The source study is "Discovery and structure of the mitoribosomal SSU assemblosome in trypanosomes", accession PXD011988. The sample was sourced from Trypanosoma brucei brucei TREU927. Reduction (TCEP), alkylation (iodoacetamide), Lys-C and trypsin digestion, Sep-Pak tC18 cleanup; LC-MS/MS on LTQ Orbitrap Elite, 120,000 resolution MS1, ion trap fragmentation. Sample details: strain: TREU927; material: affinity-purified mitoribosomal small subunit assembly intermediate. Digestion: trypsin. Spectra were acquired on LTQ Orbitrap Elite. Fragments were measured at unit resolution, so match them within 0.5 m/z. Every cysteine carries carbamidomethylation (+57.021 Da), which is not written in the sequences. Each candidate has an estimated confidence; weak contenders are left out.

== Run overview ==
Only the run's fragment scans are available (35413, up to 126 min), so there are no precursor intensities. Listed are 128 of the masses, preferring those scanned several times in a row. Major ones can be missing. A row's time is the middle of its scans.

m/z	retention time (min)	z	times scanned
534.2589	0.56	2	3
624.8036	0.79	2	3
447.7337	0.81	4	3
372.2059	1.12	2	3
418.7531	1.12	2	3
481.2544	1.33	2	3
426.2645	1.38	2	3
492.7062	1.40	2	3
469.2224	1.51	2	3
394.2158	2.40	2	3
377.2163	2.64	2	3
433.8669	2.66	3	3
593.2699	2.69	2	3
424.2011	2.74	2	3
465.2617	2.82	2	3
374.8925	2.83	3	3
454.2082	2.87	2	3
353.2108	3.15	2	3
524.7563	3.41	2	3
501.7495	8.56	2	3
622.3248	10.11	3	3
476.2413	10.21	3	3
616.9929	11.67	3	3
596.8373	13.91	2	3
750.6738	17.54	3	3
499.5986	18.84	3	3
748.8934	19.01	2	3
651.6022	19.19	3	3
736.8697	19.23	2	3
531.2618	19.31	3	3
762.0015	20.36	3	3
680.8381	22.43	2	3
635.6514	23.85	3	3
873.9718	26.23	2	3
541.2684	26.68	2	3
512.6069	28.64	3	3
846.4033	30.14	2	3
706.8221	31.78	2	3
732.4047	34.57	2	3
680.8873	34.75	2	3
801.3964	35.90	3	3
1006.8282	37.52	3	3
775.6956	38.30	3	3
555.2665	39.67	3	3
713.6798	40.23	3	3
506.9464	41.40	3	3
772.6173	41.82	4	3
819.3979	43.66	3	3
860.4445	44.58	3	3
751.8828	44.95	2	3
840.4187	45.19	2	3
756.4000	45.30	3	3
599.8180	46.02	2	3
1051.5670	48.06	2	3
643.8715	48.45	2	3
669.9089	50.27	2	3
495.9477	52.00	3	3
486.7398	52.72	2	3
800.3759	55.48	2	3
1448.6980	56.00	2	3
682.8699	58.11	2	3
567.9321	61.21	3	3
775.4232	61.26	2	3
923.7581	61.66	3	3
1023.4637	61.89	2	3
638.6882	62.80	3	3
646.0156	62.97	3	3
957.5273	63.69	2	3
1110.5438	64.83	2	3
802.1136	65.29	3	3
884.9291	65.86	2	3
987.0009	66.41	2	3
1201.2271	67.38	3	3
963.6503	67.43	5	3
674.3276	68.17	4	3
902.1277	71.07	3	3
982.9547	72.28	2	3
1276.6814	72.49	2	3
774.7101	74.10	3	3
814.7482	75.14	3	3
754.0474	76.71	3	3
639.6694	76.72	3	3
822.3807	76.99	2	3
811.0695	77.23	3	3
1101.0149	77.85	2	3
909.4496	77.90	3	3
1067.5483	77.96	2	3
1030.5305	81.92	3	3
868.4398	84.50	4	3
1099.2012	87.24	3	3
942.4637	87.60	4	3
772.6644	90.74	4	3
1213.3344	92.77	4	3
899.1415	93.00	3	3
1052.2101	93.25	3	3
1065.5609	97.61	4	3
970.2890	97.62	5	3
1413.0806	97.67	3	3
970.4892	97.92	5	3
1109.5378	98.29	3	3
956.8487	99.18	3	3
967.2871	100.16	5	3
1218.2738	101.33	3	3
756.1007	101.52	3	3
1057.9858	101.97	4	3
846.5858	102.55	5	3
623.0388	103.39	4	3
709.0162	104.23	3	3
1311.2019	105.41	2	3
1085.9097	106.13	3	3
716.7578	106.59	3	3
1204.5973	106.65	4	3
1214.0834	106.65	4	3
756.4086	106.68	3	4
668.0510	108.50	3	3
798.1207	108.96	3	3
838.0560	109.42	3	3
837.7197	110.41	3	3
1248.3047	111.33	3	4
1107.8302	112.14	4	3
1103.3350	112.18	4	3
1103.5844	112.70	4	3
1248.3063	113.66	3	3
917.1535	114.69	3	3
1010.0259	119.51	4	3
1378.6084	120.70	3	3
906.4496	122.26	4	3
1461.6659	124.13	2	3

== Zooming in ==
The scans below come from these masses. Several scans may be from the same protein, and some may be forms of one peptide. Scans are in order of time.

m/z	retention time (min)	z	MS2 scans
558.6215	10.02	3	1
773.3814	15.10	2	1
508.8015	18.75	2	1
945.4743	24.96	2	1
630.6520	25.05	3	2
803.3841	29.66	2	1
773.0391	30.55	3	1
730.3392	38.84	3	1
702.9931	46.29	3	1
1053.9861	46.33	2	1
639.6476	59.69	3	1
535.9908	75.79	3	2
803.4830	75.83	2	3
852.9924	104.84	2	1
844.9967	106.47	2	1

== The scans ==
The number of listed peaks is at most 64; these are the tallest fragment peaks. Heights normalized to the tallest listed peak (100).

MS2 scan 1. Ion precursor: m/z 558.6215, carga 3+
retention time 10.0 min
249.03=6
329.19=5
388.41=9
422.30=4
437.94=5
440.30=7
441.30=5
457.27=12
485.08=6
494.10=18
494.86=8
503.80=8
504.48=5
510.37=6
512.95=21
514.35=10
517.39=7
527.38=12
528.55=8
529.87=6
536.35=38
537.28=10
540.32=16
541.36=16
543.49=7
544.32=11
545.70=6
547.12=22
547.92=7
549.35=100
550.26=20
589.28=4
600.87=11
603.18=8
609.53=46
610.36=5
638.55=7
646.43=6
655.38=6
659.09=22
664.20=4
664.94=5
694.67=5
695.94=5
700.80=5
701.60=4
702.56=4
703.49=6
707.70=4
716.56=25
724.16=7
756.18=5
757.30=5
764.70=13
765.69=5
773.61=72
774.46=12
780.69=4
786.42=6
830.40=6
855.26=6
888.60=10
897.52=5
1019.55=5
Assignments: 388.41 is y3 +LKK, 517.39 is y4 +E, 646.43 is y5 +E, 888.60 is y7 +NQ, 1019.55 is y8 +M, 609.53 is y10++ +PT, 659.09 is y11++ +V, 716.56 is y12++ +D, 773.61 is y13++ +N, 457.27 is b4, 655.38 is b6 +PT, 786.42 is b7 +M, 440.30 is b4-NH3, 536.35 is b5-H2O, 764.70 is b13++ or y13-H2O++, 537.28 is b5-H2O isotope
Hits:
  KNDVPTMNQEELKK [99%]

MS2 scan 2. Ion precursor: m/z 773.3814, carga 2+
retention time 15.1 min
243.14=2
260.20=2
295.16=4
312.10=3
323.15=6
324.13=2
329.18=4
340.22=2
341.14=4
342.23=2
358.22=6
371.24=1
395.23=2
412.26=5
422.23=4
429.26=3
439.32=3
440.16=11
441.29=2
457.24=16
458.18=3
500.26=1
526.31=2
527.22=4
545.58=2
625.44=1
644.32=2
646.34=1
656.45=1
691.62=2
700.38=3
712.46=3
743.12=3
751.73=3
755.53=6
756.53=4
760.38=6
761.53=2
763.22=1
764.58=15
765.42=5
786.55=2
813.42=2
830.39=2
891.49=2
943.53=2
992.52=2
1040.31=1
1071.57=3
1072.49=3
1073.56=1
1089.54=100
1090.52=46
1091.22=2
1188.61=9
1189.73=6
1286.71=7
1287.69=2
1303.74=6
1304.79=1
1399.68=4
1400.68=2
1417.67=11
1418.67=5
Against scan 1, the neutral mass is about 128.09 Da lighter. The peaks in common include that scan's b4. Shifted by that mass: scan 1's y3 to 260.20 (y2 here), y7 to 760.38 (y6 here), y8 to 891.49 (y7 here).
Assignments: 260.20 is y2 +LK, 646.34 is y5 +QEE, 760.38 is y6 +N, 891.49 is y7 +M, 992.52 is y8 +T, 1089.54 is y9 +P, 1188.61 is y10 +V, 1303.74 is y11 +D, 1417.67 is y12 +N, 358.22 is b3 +KND, 457.24 is b4 +V, 1071.57 is y9-H2O, 340.22 is b3-H2O, 341.14 is b3-NH3, 439.32 is b4-H2O, 440.16 is b4-NH3, 429.26 is a4, 764.58 is prec-H2O++, 441.29 is b4-NH3 isotope, 458.18 is b4 isotope, 761.53 is y6 isotope, 1090.52 is y9 isotope, 1189.73 is y10 isotope, 1304.79 is y11 isotope, 1418.67 is y12 isotope
Hits:
  KNDVPTMNQEELK [99%]

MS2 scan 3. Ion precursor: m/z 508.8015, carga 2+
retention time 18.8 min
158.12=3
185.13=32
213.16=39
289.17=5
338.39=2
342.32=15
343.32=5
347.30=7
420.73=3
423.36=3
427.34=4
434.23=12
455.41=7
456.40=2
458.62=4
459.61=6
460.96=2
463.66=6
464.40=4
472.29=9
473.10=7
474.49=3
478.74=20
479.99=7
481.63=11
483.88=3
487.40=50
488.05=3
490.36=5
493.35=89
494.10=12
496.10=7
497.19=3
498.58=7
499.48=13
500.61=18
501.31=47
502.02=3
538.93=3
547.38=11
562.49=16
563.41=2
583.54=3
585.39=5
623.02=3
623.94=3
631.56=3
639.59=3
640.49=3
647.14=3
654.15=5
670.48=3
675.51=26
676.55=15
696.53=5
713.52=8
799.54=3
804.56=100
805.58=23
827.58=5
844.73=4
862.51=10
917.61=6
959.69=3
Assignments: 347.30 is y3 +TVK, 434.23 is y4 +S, 562.49 is y5 +Q, 675.51 is y6 +L, 804.56 is y7 +E, 917.61 is y8 +L, 213.16 is b2 +VL, 342.32 is b3 +E, 455.41 is b4 +L, 583.54 is b5 +Q, 670.48 is b6 +S, 185.13 is a2, 427.34 is a4, 456.40 is b4 isotope, 563.41 is y5 isotope, 805.58 is y7 isotope
Hits:
  VLELQSTVK [99%]

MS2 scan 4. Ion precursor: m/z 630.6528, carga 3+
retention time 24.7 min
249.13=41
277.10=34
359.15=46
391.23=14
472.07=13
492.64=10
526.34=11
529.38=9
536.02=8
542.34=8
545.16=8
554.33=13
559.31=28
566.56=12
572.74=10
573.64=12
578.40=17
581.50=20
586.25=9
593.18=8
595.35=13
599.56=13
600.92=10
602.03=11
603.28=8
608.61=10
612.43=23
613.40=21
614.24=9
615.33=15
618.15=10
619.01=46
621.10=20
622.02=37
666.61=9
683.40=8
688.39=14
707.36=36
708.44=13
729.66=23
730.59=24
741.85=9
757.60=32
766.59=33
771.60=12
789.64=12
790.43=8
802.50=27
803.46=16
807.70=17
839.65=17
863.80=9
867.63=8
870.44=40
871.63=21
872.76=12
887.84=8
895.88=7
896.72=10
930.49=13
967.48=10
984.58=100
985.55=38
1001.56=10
Assignments: 359.15 is y3 +PDK, 559.31 is y5 +SL, 688.39 is y6 +E, 802.50 is y7 +N, 930.49 is y8 +Q, 1001.56 is y9 +A, 581.50 is y10++ +C, 867.63 is y15++, 895.88 is y16++ +G, 529.38 is b5, 545.16 is b10++, 602.03 is b11++ +N, 666.61 is b12++ +E, 766.59 is b14++ +SL, 542.34 is y5-NH3, 612.43 is b6-H2O, 757.60 is b14-H2O++, 729.66 is b7 or y13++
Hits:
  VGKFPTVCAQNESLPDK [99%]

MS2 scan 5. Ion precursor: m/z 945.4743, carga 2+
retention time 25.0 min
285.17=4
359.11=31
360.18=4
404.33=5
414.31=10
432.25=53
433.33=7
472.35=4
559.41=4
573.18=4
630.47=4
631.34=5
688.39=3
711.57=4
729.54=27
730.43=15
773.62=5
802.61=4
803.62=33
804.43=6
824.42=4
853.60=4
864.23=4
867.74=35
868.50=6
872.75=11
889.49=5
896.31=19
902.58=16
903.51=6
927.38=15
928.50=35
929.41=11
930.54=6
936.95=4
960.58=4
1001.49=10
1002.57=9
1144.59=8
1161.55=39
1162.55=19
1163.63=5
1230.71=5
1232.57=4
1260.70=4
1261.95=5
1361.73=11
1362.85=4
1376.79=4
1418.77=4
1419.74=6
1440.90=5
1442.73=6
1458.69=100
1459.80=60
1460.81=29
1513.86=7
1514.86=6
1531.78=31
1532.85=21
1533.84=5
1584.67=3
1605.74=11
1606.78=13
Same neutral mass as scan 4, at another charge and at about the same time. Recurring here: that scan's y3, y5, y6, y9, y15++ and y16++.
Assignments: 359.11 is y3 +PDK, 472.35 is y4 +L, 559.41 is y5 +S, 688.39 is y6 +E, 1001.49 is y9 +AQN, 1161.55 is y10 +C, 1260.70 is y11 +V, 1361.73 is y12 +T, 1458.69 is y13 +P, 1605.74 is y14 +F, 803.62 is y14++, 867.74 is y15++ +K, 896.31 is y16++ +G, 285.17 is b3 +VGK, 432.25 is b4 +F, 630.47 is b6 +PT, 729.54 is b7 +V, 889.49 is b8 +C, 960.58 is b9 +A, 1418.77 is b13, 1531.78 is b14 +L, 872.75 is b16++ +PD, 1144.59 is y10-NH3, 414.31 is b4-H2O, 711.57 is b7-H2O, 1513.86 is b14-H2O, 404.33 is a4, 360.18 is y3 isotope, 433.33 is b4 isotope, 730.43 is b7 isotope, 1162.55 is y10 isotope, 1362.85 is y12 isotope, 1459.80 is y13 isotope, 1532.85 is b14 isotope, 1606.78 is y14 isotope
Hits:
  VGKFPTVCAQNESLPDK [99%]

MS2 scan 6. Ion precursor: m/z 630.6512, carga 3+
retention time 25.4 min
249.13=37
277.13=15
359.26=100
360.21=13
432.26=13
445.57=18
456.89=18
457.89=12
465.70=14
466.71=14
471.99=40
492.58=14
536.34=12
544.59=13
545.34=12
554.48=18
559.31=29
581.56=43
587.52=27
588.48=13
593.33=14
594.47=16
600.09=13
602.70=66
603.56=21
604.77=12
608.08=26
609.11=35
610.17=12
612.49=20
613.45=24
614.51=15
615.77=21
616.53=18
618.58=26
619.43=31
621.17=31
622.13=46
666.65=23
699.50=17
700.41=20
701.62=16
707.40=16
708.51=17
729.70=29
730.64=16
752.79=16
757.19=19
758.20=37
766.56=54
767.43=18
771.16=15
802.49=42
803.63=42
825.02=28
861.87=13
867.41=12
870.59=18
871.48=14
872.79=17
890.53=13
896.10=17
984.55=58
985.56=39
The same neutral mass as scan 5, in a different charge state and at about the same time. Recurring here: that scan's b4, b16++, y3, y5, y14++, y15++ and y16++.
Assignments: 359.26 is y3 +PDK, 559.31 is y5 +SL, 802.49 is y7 +NE, 465.70 is y8++ +Q, 581.56 is y10++ +CA, 803.63 is y14++, 867.41 is y15++ +K, 896.10 is y16++ +G, 432.26 is b4, 445.57 is b8++, 666.65 is b12++, 766.56 is b14++ +SL, 872.79 is b16++ +PD, 612.49 is b6-H2O, 471.99 is b9-H2O++ or y4, 360.21 is y3 isotope
Hits:
  VGKFPTVCAQNESLPDK [99%]

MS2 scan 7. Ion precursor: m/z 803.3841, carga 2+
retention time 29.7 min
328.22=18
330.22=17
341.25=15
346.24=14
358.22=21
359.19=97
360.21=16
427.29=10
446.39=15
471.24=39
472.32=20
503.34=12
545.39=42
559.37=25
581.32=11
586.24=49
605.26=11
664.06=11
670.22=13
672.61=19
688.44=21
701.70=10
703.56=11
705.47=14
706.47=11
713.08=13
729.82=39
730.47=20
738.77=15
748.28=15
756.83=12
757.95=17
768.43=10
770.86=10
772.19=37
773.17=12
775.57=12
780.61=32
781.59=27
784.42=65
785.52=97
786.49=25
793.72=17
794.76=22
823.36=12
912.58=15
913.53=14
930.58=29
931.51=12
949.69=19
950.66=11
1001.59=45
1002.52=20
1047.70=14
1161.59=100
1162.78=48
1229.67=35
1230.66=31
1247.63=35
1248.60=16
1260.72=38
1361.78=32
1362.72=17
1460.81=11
Relative to scan 6, this peptide measures about 284.18 Da lighter. Recurring here: scan 6's y3, y5 and y10++.
Assignments: 359.19 is y3 +PDK, 472.32 is y4 +L, 559.37 is y5 +S, 688.44 is y6 +E, 930.58 is y8 +QN, 1001.59 is y9 +A, 1161.59 is y10 +C, 581.32 is y10++, 1260.72 is y11 +V, 1361.78 is y12 +T, 729.82 is y13++ +P, 346.24 is b3 +FPT, 605.26 is b5 +VC, 1247.63 is b11, 341.25 is y3-H2O, 328.22 is b3-H2O, 427.29 is b4-H2O, 1229.67 is b11-H2O, 360.21 is y3 isotope, 931.51 is y8 isotope, 1002.52 is y9 isotope, 1162.78 is y10 isotope, 1230.66 is b11-H2O isotope, 1248.60 is b11 isotope, 1362.72 is y12 isotope
Hits:
  FPTVCAQNESLPDK [99%]

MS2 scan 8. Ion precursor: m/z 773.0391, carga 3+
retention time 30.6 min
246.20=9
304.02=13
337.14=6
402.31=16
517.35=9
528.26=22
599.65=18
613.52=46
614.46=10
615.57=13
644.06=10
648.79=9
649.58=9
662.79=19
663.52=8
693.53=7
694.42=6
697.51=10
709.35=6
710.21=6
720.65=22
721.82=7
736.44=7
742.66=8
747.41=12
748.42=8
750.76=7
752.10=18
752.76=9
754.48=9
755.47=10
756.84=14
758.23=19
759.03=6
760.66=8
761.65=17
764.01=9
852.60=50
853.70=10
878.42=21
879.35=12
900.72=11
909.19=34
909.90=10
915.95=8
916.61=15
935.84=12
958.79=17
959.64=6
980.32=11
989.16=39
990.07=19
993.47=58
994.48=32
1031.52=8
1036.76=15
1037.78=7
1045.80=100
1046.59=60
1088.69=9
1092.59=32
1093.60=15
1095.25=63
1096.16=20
Assignments: 402.31 is y3 +QVR, 517.35 is y4 +D, 747.41 is y6 +TE, 878.42 is y7 +M, 993.47 is y8 +D, 1092.59 is y9 +V, 615.57 is y10++ +H, 644.06 is y11++ +G, 693.53 is y12++ +V, 852.60 is y15++ +GTC, 909.19 is y16++ +L, 989.16 is y17++ +C, 1045.80 is y18++ +L, 697.51 is y18+++, 1095.25 is y19++ +V, 1031.52 is b9, 1088.69 is b10 +G, 613.52 is b11++ +H, 662.79 is b12++ +V, 720.65 is b13++ +D, 958.79 is b17++, 754.48 is b7-H2O, 755.47 is b7-NH3, 879.35 is y7 isotope, 994.48 is y8 isotope, 1093.60 is y9 isotope
Hits:
  KVLCLGTCVGHVDMTEDQVR [99%]

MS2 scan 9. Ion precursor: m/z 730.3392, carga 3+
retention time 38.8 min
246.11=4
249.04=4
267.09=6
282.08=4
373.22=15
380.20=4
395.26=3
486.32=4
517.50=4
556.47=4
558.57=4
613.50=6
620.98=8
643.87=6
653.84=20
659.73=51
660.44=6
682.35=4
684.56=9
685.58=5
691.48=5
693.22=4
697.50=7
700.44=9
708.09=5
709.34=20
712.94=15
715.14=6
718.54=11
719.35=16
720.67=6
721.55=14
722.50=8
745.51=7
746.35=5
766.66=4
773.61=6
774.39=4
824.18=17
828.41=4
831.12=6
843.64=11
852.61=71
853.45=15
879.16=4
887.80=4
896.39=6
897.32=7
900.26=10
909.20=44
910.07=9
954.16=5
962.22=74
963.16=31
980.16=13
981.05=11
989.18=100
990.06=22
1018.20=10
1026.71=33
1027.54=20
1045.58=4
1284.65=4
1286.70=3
Compared with scan 8, this peptide measures about 128.10 Da lighter. Shared peaks include that scan's y11++, y15++, y16++, y17++ and y18++.
Assignments: 1286.70 is y11, 643.87 is y11++, 773.61 is y13++ +CV, 824.18 is y14++ +T, 852.61 is y15++ +G, 909.20 is y16++ +L, 989.18 is y17++ +C, 659.73 is y17+++, 1045.58 is y18++ +L, 373.22 is b3 +VLC, 486.32 is b4 +L, 684.56 is y12-H2O++, 843.64 is y15-H2O++, 980.16 is y17-H2O++, 653.84 is y17-H2O+++, 712.94 is b13-H2O++
Hits:
  VLCLGTCVGHVDMTEDQVR [99%]

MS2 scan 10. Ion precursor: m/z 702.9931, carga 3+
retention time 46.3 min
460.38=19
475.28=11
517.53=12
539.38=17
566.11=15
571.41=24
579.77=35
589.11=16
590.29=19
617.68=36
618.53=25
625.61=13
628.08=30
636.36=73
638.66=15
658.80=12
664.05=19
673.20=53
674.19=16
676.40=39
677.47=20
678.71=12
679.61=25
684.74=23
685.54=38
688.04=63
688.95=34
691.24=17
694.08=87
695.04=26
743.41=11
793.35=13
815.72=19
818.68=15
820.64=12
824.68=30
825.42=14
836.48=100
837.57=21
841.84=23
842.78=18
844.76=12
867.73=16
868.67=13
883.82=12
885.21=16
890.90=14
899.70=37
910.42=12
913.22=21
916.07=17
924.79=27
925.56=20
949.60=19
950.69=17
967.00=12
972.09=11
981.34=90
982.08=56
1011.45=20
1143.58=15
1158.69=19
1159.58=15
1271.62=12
Assignments: 460.38 is y4, 676.40 is y6 +SE, 836.48 is y7 +C, 949.60 is y8 +L, 475.28 is y8++, 844.76 is y14++, 825.42 is b6, 1011.45 is b8 +DA, 579.77 is b9++ +F, 1271.62 is b10 +L, 636.36 is b10++, 824.68 is b13++ +CSE, 867.73 is b14++ +S, 981.34 is b16++ +II, 972.09 is b16-H2O++, 924.79 is y15++ or b15++, 677.47 is y6 isotope, 837.57 is y7 isotope
Hits:
  KMCNQYDAFLCSESIIK [99%]

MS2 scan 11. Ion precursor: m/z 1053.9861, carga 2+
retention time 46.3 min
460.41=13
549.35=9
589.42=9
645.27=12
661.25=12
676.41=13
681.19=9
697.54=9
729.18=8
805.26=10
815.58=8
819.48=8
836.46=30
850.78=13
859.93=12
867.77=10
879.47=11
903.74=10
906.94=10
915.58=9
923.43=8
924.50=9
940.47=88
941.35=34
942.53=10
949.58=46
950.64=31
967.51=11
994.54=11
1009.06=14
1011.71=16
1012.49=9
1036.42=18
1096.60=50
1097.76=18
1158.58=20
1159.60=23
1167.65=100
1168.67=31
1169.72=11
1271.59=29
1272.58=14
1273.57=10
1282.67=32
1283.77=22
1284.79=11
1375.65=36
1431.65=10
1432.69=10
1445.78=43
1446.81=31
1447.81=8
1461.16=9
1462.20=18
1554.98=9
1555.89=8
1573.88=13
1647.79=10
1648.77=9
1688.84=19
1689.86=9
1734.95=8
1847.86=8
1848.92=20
Same neutral mass as scan 10, in a different charge state and at about the same time. The peaks in common include that scan's b10, y4, y6, y7 and y8.
Assignments: 460.41 is y4, 589.42 is y5 +E, 676.41 is y6 +S, 836.46 is y7 +C, 949.58 is y8 +L, 1096.60 is y9 +F, 1167.65 is y10 +A, 1282.67 is y11 +D, 1445.78 is y12 +Y, 1573.88 is y13 +Q, 940.47 is b7, 1158.58 is b9 +AF, 1271.59 is b10 +L, 1431.65 is b11 +C, 1647.79 is b13 +SE, 819.48 is y7-NH3, 645.27 is b5-NH3, 923.43 is b7-NH3, 915.58 is y15-H2O++ or b15-H2O++, 924.50 is y15++ or b15++, 1847.86 is y15 or b15, 941.35 is b7 isotope, 950.64 is y8 isotope, 1097.76 is y9 isotope, 1168.67 is y10 isotope, 1272.58 is b10 isotope, 1283.77 is y11 isotope, 1432.69 is b11 isotope, 1446.81 is y12 isotope, 1648.77 is b13 isotope
Hits:
  KMCNQYDAFLCSESIIK [99%]

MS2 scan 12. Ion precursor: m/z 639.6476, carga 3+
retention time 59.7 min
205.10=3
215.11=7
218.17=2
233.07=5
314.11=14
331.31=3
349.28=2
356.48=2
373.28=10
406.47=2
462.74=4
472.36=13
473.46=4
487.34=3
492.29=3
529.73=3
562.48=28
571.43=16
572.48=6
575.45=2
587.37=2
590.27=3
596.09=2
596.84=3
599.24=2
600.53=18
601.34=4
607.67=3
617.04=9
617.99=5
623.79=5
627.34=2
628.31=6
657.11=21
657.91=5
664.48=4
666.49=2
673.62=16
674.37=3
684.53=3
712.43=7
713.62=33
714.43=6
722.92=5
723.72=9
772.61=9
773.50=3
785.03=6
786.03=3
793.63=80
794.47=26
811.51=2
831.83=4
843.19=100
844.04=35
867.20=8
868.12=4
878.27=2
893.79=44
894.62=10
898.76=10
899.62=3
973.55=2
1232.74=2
Assignments: 218.17 is y2 +AK, 331.31 is y3 +I, 575.45 is y5 +ED, 712.43 is y6 +H, 811.51 is y7 +V, 462.74 is y8++ +L, 600.53 is y10++ +CD, 657.11 is y11++ +L, 713.62 is y12++ +L, 793.63 is y13++ +C, 843.19 is y14++ +V, 562.48 is y14+++, 893.79 is y15++ +T, 233.07 is b2 +MT, 492.29 is b4 +VC, 878.27 is b7 +LLC, 215.11 is b2-H2O, 205.10 is a2, 314.11 is b3-H2O or y3-NH3
Hits:
  MTVCLLCDLVHEDIAK [99%]

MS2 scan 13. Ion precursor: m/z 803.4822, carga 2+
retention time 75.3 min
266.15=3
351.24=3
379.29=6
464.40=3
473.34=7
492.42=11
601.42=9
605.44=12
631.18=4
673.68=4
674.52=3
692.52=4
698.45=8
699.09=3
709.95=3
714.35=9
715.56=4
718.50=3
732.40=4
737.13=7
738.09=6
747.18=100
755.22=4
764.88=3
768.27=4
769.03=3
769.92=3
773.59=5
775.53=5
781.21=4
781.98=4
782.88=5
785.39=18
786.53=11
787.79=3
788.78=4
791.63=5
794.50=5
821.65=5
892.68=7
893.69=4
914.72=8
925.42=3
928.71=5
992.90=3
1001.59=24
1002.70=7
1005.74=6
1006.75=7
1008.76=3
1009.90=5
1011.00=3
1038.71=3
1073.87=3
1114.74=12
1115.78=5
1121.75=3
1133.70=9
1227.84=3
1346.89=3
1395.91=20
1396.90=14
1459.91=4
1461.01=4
Assignments: 473.34 is y4, 601.42 is y5 +Q, 714.35 is y6 +I, 785.39 is y7 +A, 914.72 is y8 +E, 1001.59 is y9 +S, 1114.74 is y10 +L, 1227.84 is y11 +L, 1395.91 is y13 +PA, 698.45 is y13++, 747.18 is y14++ +P, 379.29 is b4, 492.42 is b5 +L, 605.44 is b6 +L, 692.52 is b7 +S, 821.65 is b8 +E, 892.68 is b9 +A, 1005.74 is b10 +I, 1133.70 is b11 +Q, 1346.89 is b13 +NV, 1459.91 is b14 +L, 351.24 is a4, 464.40 is a5, 794.50 is prec-H2O++, 786.53 is y7 isotope, 893.69 is b9 isotope, 1002.70 is y9 isotope, 1396.90 is y13 isotope, 1461.01 is b14 isotope
Hits:
  IPPALLSEAIQNVLK [99%]

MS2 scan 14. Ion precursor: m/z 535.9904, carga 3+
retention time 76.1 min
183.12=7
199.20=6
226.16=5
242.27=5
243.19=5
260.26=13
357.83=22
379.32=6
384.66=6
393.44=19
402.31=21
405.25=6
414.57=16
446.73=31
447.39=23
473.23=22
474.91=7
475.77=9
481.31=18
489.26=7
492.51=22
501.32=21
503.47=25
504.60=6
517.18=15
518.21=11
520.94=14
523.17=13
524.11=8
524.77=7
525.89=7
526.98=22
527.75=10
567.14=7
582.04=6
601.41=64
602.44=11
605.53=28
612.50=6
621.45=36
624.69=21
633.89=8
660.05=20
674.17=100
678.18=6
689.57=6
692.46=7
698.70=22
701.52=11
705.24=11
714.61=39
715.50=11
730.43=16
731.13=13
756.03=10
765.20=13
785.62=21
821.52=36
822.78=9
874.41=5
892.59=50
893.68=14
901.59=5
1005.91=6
The same neutral mass as scan 13, in a different charge state. Shared peaks include scan 13's b6, b7, b8, b9, y5, y6, y7 and y13++.
Assignments: 260.26 is y2 +LK, 601.41 is y5 +QNV, 714.61 is y6 +I, 357.83 is y6++, 785.62 is y7 +A, 393.44 is y7++, 501.32 is y9++ +SE, 698.70 is y13++, 379.32 is b4, 605.53 is b6 +LL, 692.46 is b7 +S, 821.52 is b8 +E, 892.59 is b9 +A, 446.73 is b9++, 503.47 is b10++ +I, 624.69 is b12++ +QN, 674.17 is b13++ +V, 730.43 is b14++ +L, 242.27 is y2-H2O, 243.19 is y2-NH3, 689.57 is y13-H2O++, 402.31 is b8-H2O++, 492.51 is b5 or y9-H2O++, 602.44 is y5 isotope, 715.50 is y6 isotope, 893.68 is b9 isotope
Hits:
  IPPALLSEAIQNVLK [99%]

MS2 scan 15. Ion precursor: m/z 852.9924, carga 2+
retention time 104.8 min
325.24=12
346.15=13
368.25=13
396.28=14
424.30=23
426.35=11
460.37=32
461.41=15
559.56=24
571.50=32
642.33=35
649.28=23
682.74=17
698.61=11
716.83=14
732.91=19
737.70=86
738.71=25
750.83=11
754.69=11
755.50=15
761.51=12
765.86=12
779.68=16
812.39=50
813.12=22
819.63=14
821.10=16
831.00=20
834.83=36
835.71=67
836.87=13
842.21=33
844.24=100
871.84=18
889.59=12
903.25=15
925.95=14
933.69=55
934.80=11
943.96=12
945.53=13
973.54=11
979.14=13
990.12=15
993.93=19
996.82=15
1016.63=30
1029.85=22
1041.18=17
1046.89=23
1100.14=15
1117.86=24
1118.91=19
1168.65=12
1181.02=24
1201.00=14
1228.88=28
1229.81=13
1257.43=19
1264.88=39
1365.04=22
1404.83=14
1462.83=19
Assignments: 460.37 is y4, 559.56 is y5 +V, 819.63 is y7 +FL, 933.69 is y8 +N, 1046.89 is y9 +I, 1117.86 is y10 +A, 1264.88 is y11 +M[Oxidation], 682.74 is y12++ +V, 325.24 is b3-NH3, 424.30 is b4-NH3, 642.33 is b6-NH3, 755.50 is b7-NH3, 1016.63 is b9-NH3, 844.24 is prec-H2O++, 934.80 is y8 isotope, 1118.91 is y10 isotope
Hits:
  QNVVM[Oxidation]AINFLVSLLK [99%]

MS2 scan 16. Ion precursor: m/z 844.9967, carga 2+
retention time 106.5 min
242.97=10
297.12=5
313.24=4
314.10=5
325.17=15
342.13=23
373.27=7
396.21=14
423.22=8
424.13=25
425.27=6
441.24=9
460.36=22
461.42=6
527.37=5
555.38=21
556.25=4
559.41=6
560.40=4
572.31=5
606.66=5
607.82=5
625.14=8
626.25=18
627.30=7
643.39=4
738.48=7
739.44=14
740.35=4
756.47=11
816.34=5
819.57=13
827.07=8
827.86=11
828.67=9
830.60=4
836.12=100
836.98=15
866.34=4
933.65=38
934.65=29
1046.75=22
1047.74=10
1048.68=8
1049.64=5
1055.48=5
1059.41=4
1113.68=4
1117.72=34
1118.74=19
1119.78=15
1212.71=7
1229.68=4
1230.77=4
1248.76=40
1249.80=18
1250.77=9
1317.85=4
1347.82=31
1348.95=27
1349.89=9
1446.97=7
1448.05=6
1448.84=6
Against scan 15, the neutral mass is about 15.99 Da lighter. The peaks in common include that scan's y4, y5, y7, y8, y9 and y10. Shifted by that mass: scan 15's y11 to 1248.76.
Assignments: 373.27 is y3 +LLK, 460.36 is y4 +S, 559.41 is y5 +V, 819.57 is y7 +FL, 933.65 is y8 +N, 1046.75 is y9 +I, 1117.72 is y10 +A, 1248.76 is y11 +M, 625.14 is y11++, 1347.82 is y12 +V, 1446.97 is y13 +V, 342.13 is b3 +QNV, 441.24 is b4 +V, 572.31 is b5 +M, 643.39 is b6 +A, 756.47 is b7 +I, 1229.68 is b11, 1230.77 is y11-H2O, 325.17 is b3-NH3, 423.22 is b4-H2O, 424.13 is b4-NH3, 555.38 is b5-NH3, 626.25 is b6-NH3, 738.48 is b7-H2O, 739.44 is b7-NH3, 1113.68 is b10-NH3, 1212.71 is b11-NH3, 314.10 is a3, 836.12 is prec-H2O++, 425.27 is b4-NH3 isotope, 461.42 is y4 isotope, 556.25 is b5-NH3 isotope, 627.30 is b6-NH3 isotope, 740.35 is b7-NH3 isotope, 1047.74 is y9 isotope, 1118.74 is y10 isotope, 1249.80 is y11 isotope, 1348.95 is y12 isotope, 1448.05 is y13 isotope
Hits:
  QNVVMAINFLVSLLK [90%]

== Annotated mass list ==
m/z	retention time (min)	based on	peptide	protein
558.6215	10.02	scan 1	KNDVPTMNQEELKK	Ribosomal protein (Q383V8)
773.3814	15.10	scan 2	KNDVPTMNQEELK	Ribosomal protein (Q383V8)
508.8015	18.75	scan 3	VLELQSTVK	Ribosomal protein (Q383V8)
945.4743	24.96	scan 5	VGKFPTVCAQNESLPDK	Ribosomal protein (Q383V8)
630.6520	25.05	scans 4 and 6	VGKFPTVCAQNESLPDK	Ribosomal protein (Q383V8)
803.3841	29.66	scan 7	FPTVCAQNESLPDK	Ribosomal protein (Q383V8)
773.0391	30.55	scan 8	KVLCLGTCVGHVDMTEDQVR	Ribosomal protein (Q383V8)
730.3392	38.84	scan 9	VLCLGTCVGHVDMTEDQVR	Ribosomal protein (Q383V8)
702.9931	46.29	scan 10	KMCNQYDAFLCSESIIK	Ribosomal protein (Q383V8)
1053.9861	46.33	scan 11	KMCNQYDAFLCSESIIK	Ribosomal protein (Q383V8)
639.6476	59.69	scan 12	MTVCLLCDLVHEDIAK	Ribosomal protein (Q383V8)
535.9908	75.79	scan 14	IPPALLSEAIQNVLK	Ribosomal protein (Q383V8)
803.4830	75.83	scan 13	IPPALLSEAIQNVLK	Ribosomal protein (Q383V8)
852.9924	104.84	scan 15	QNVVM[Oxidation]AINFLVSLLK	Ribosomal protein (Q383V8)
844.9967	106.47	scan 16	QNVVMAINFLVSLLK	Ribosomal protein (Q383V8)

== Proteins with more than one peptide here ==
- Scans 1, 2, 3, 4, 5, 6, 7, 8, 9, 10, 11, 12, 13, 14, 15 and 16: 11 peptides of Ribosomal protein (Tb10.05.0220, Q383V8). These scans cover residues 4-18, 60-89, 99-115, 128-153 and 158-192 of its 214 residues.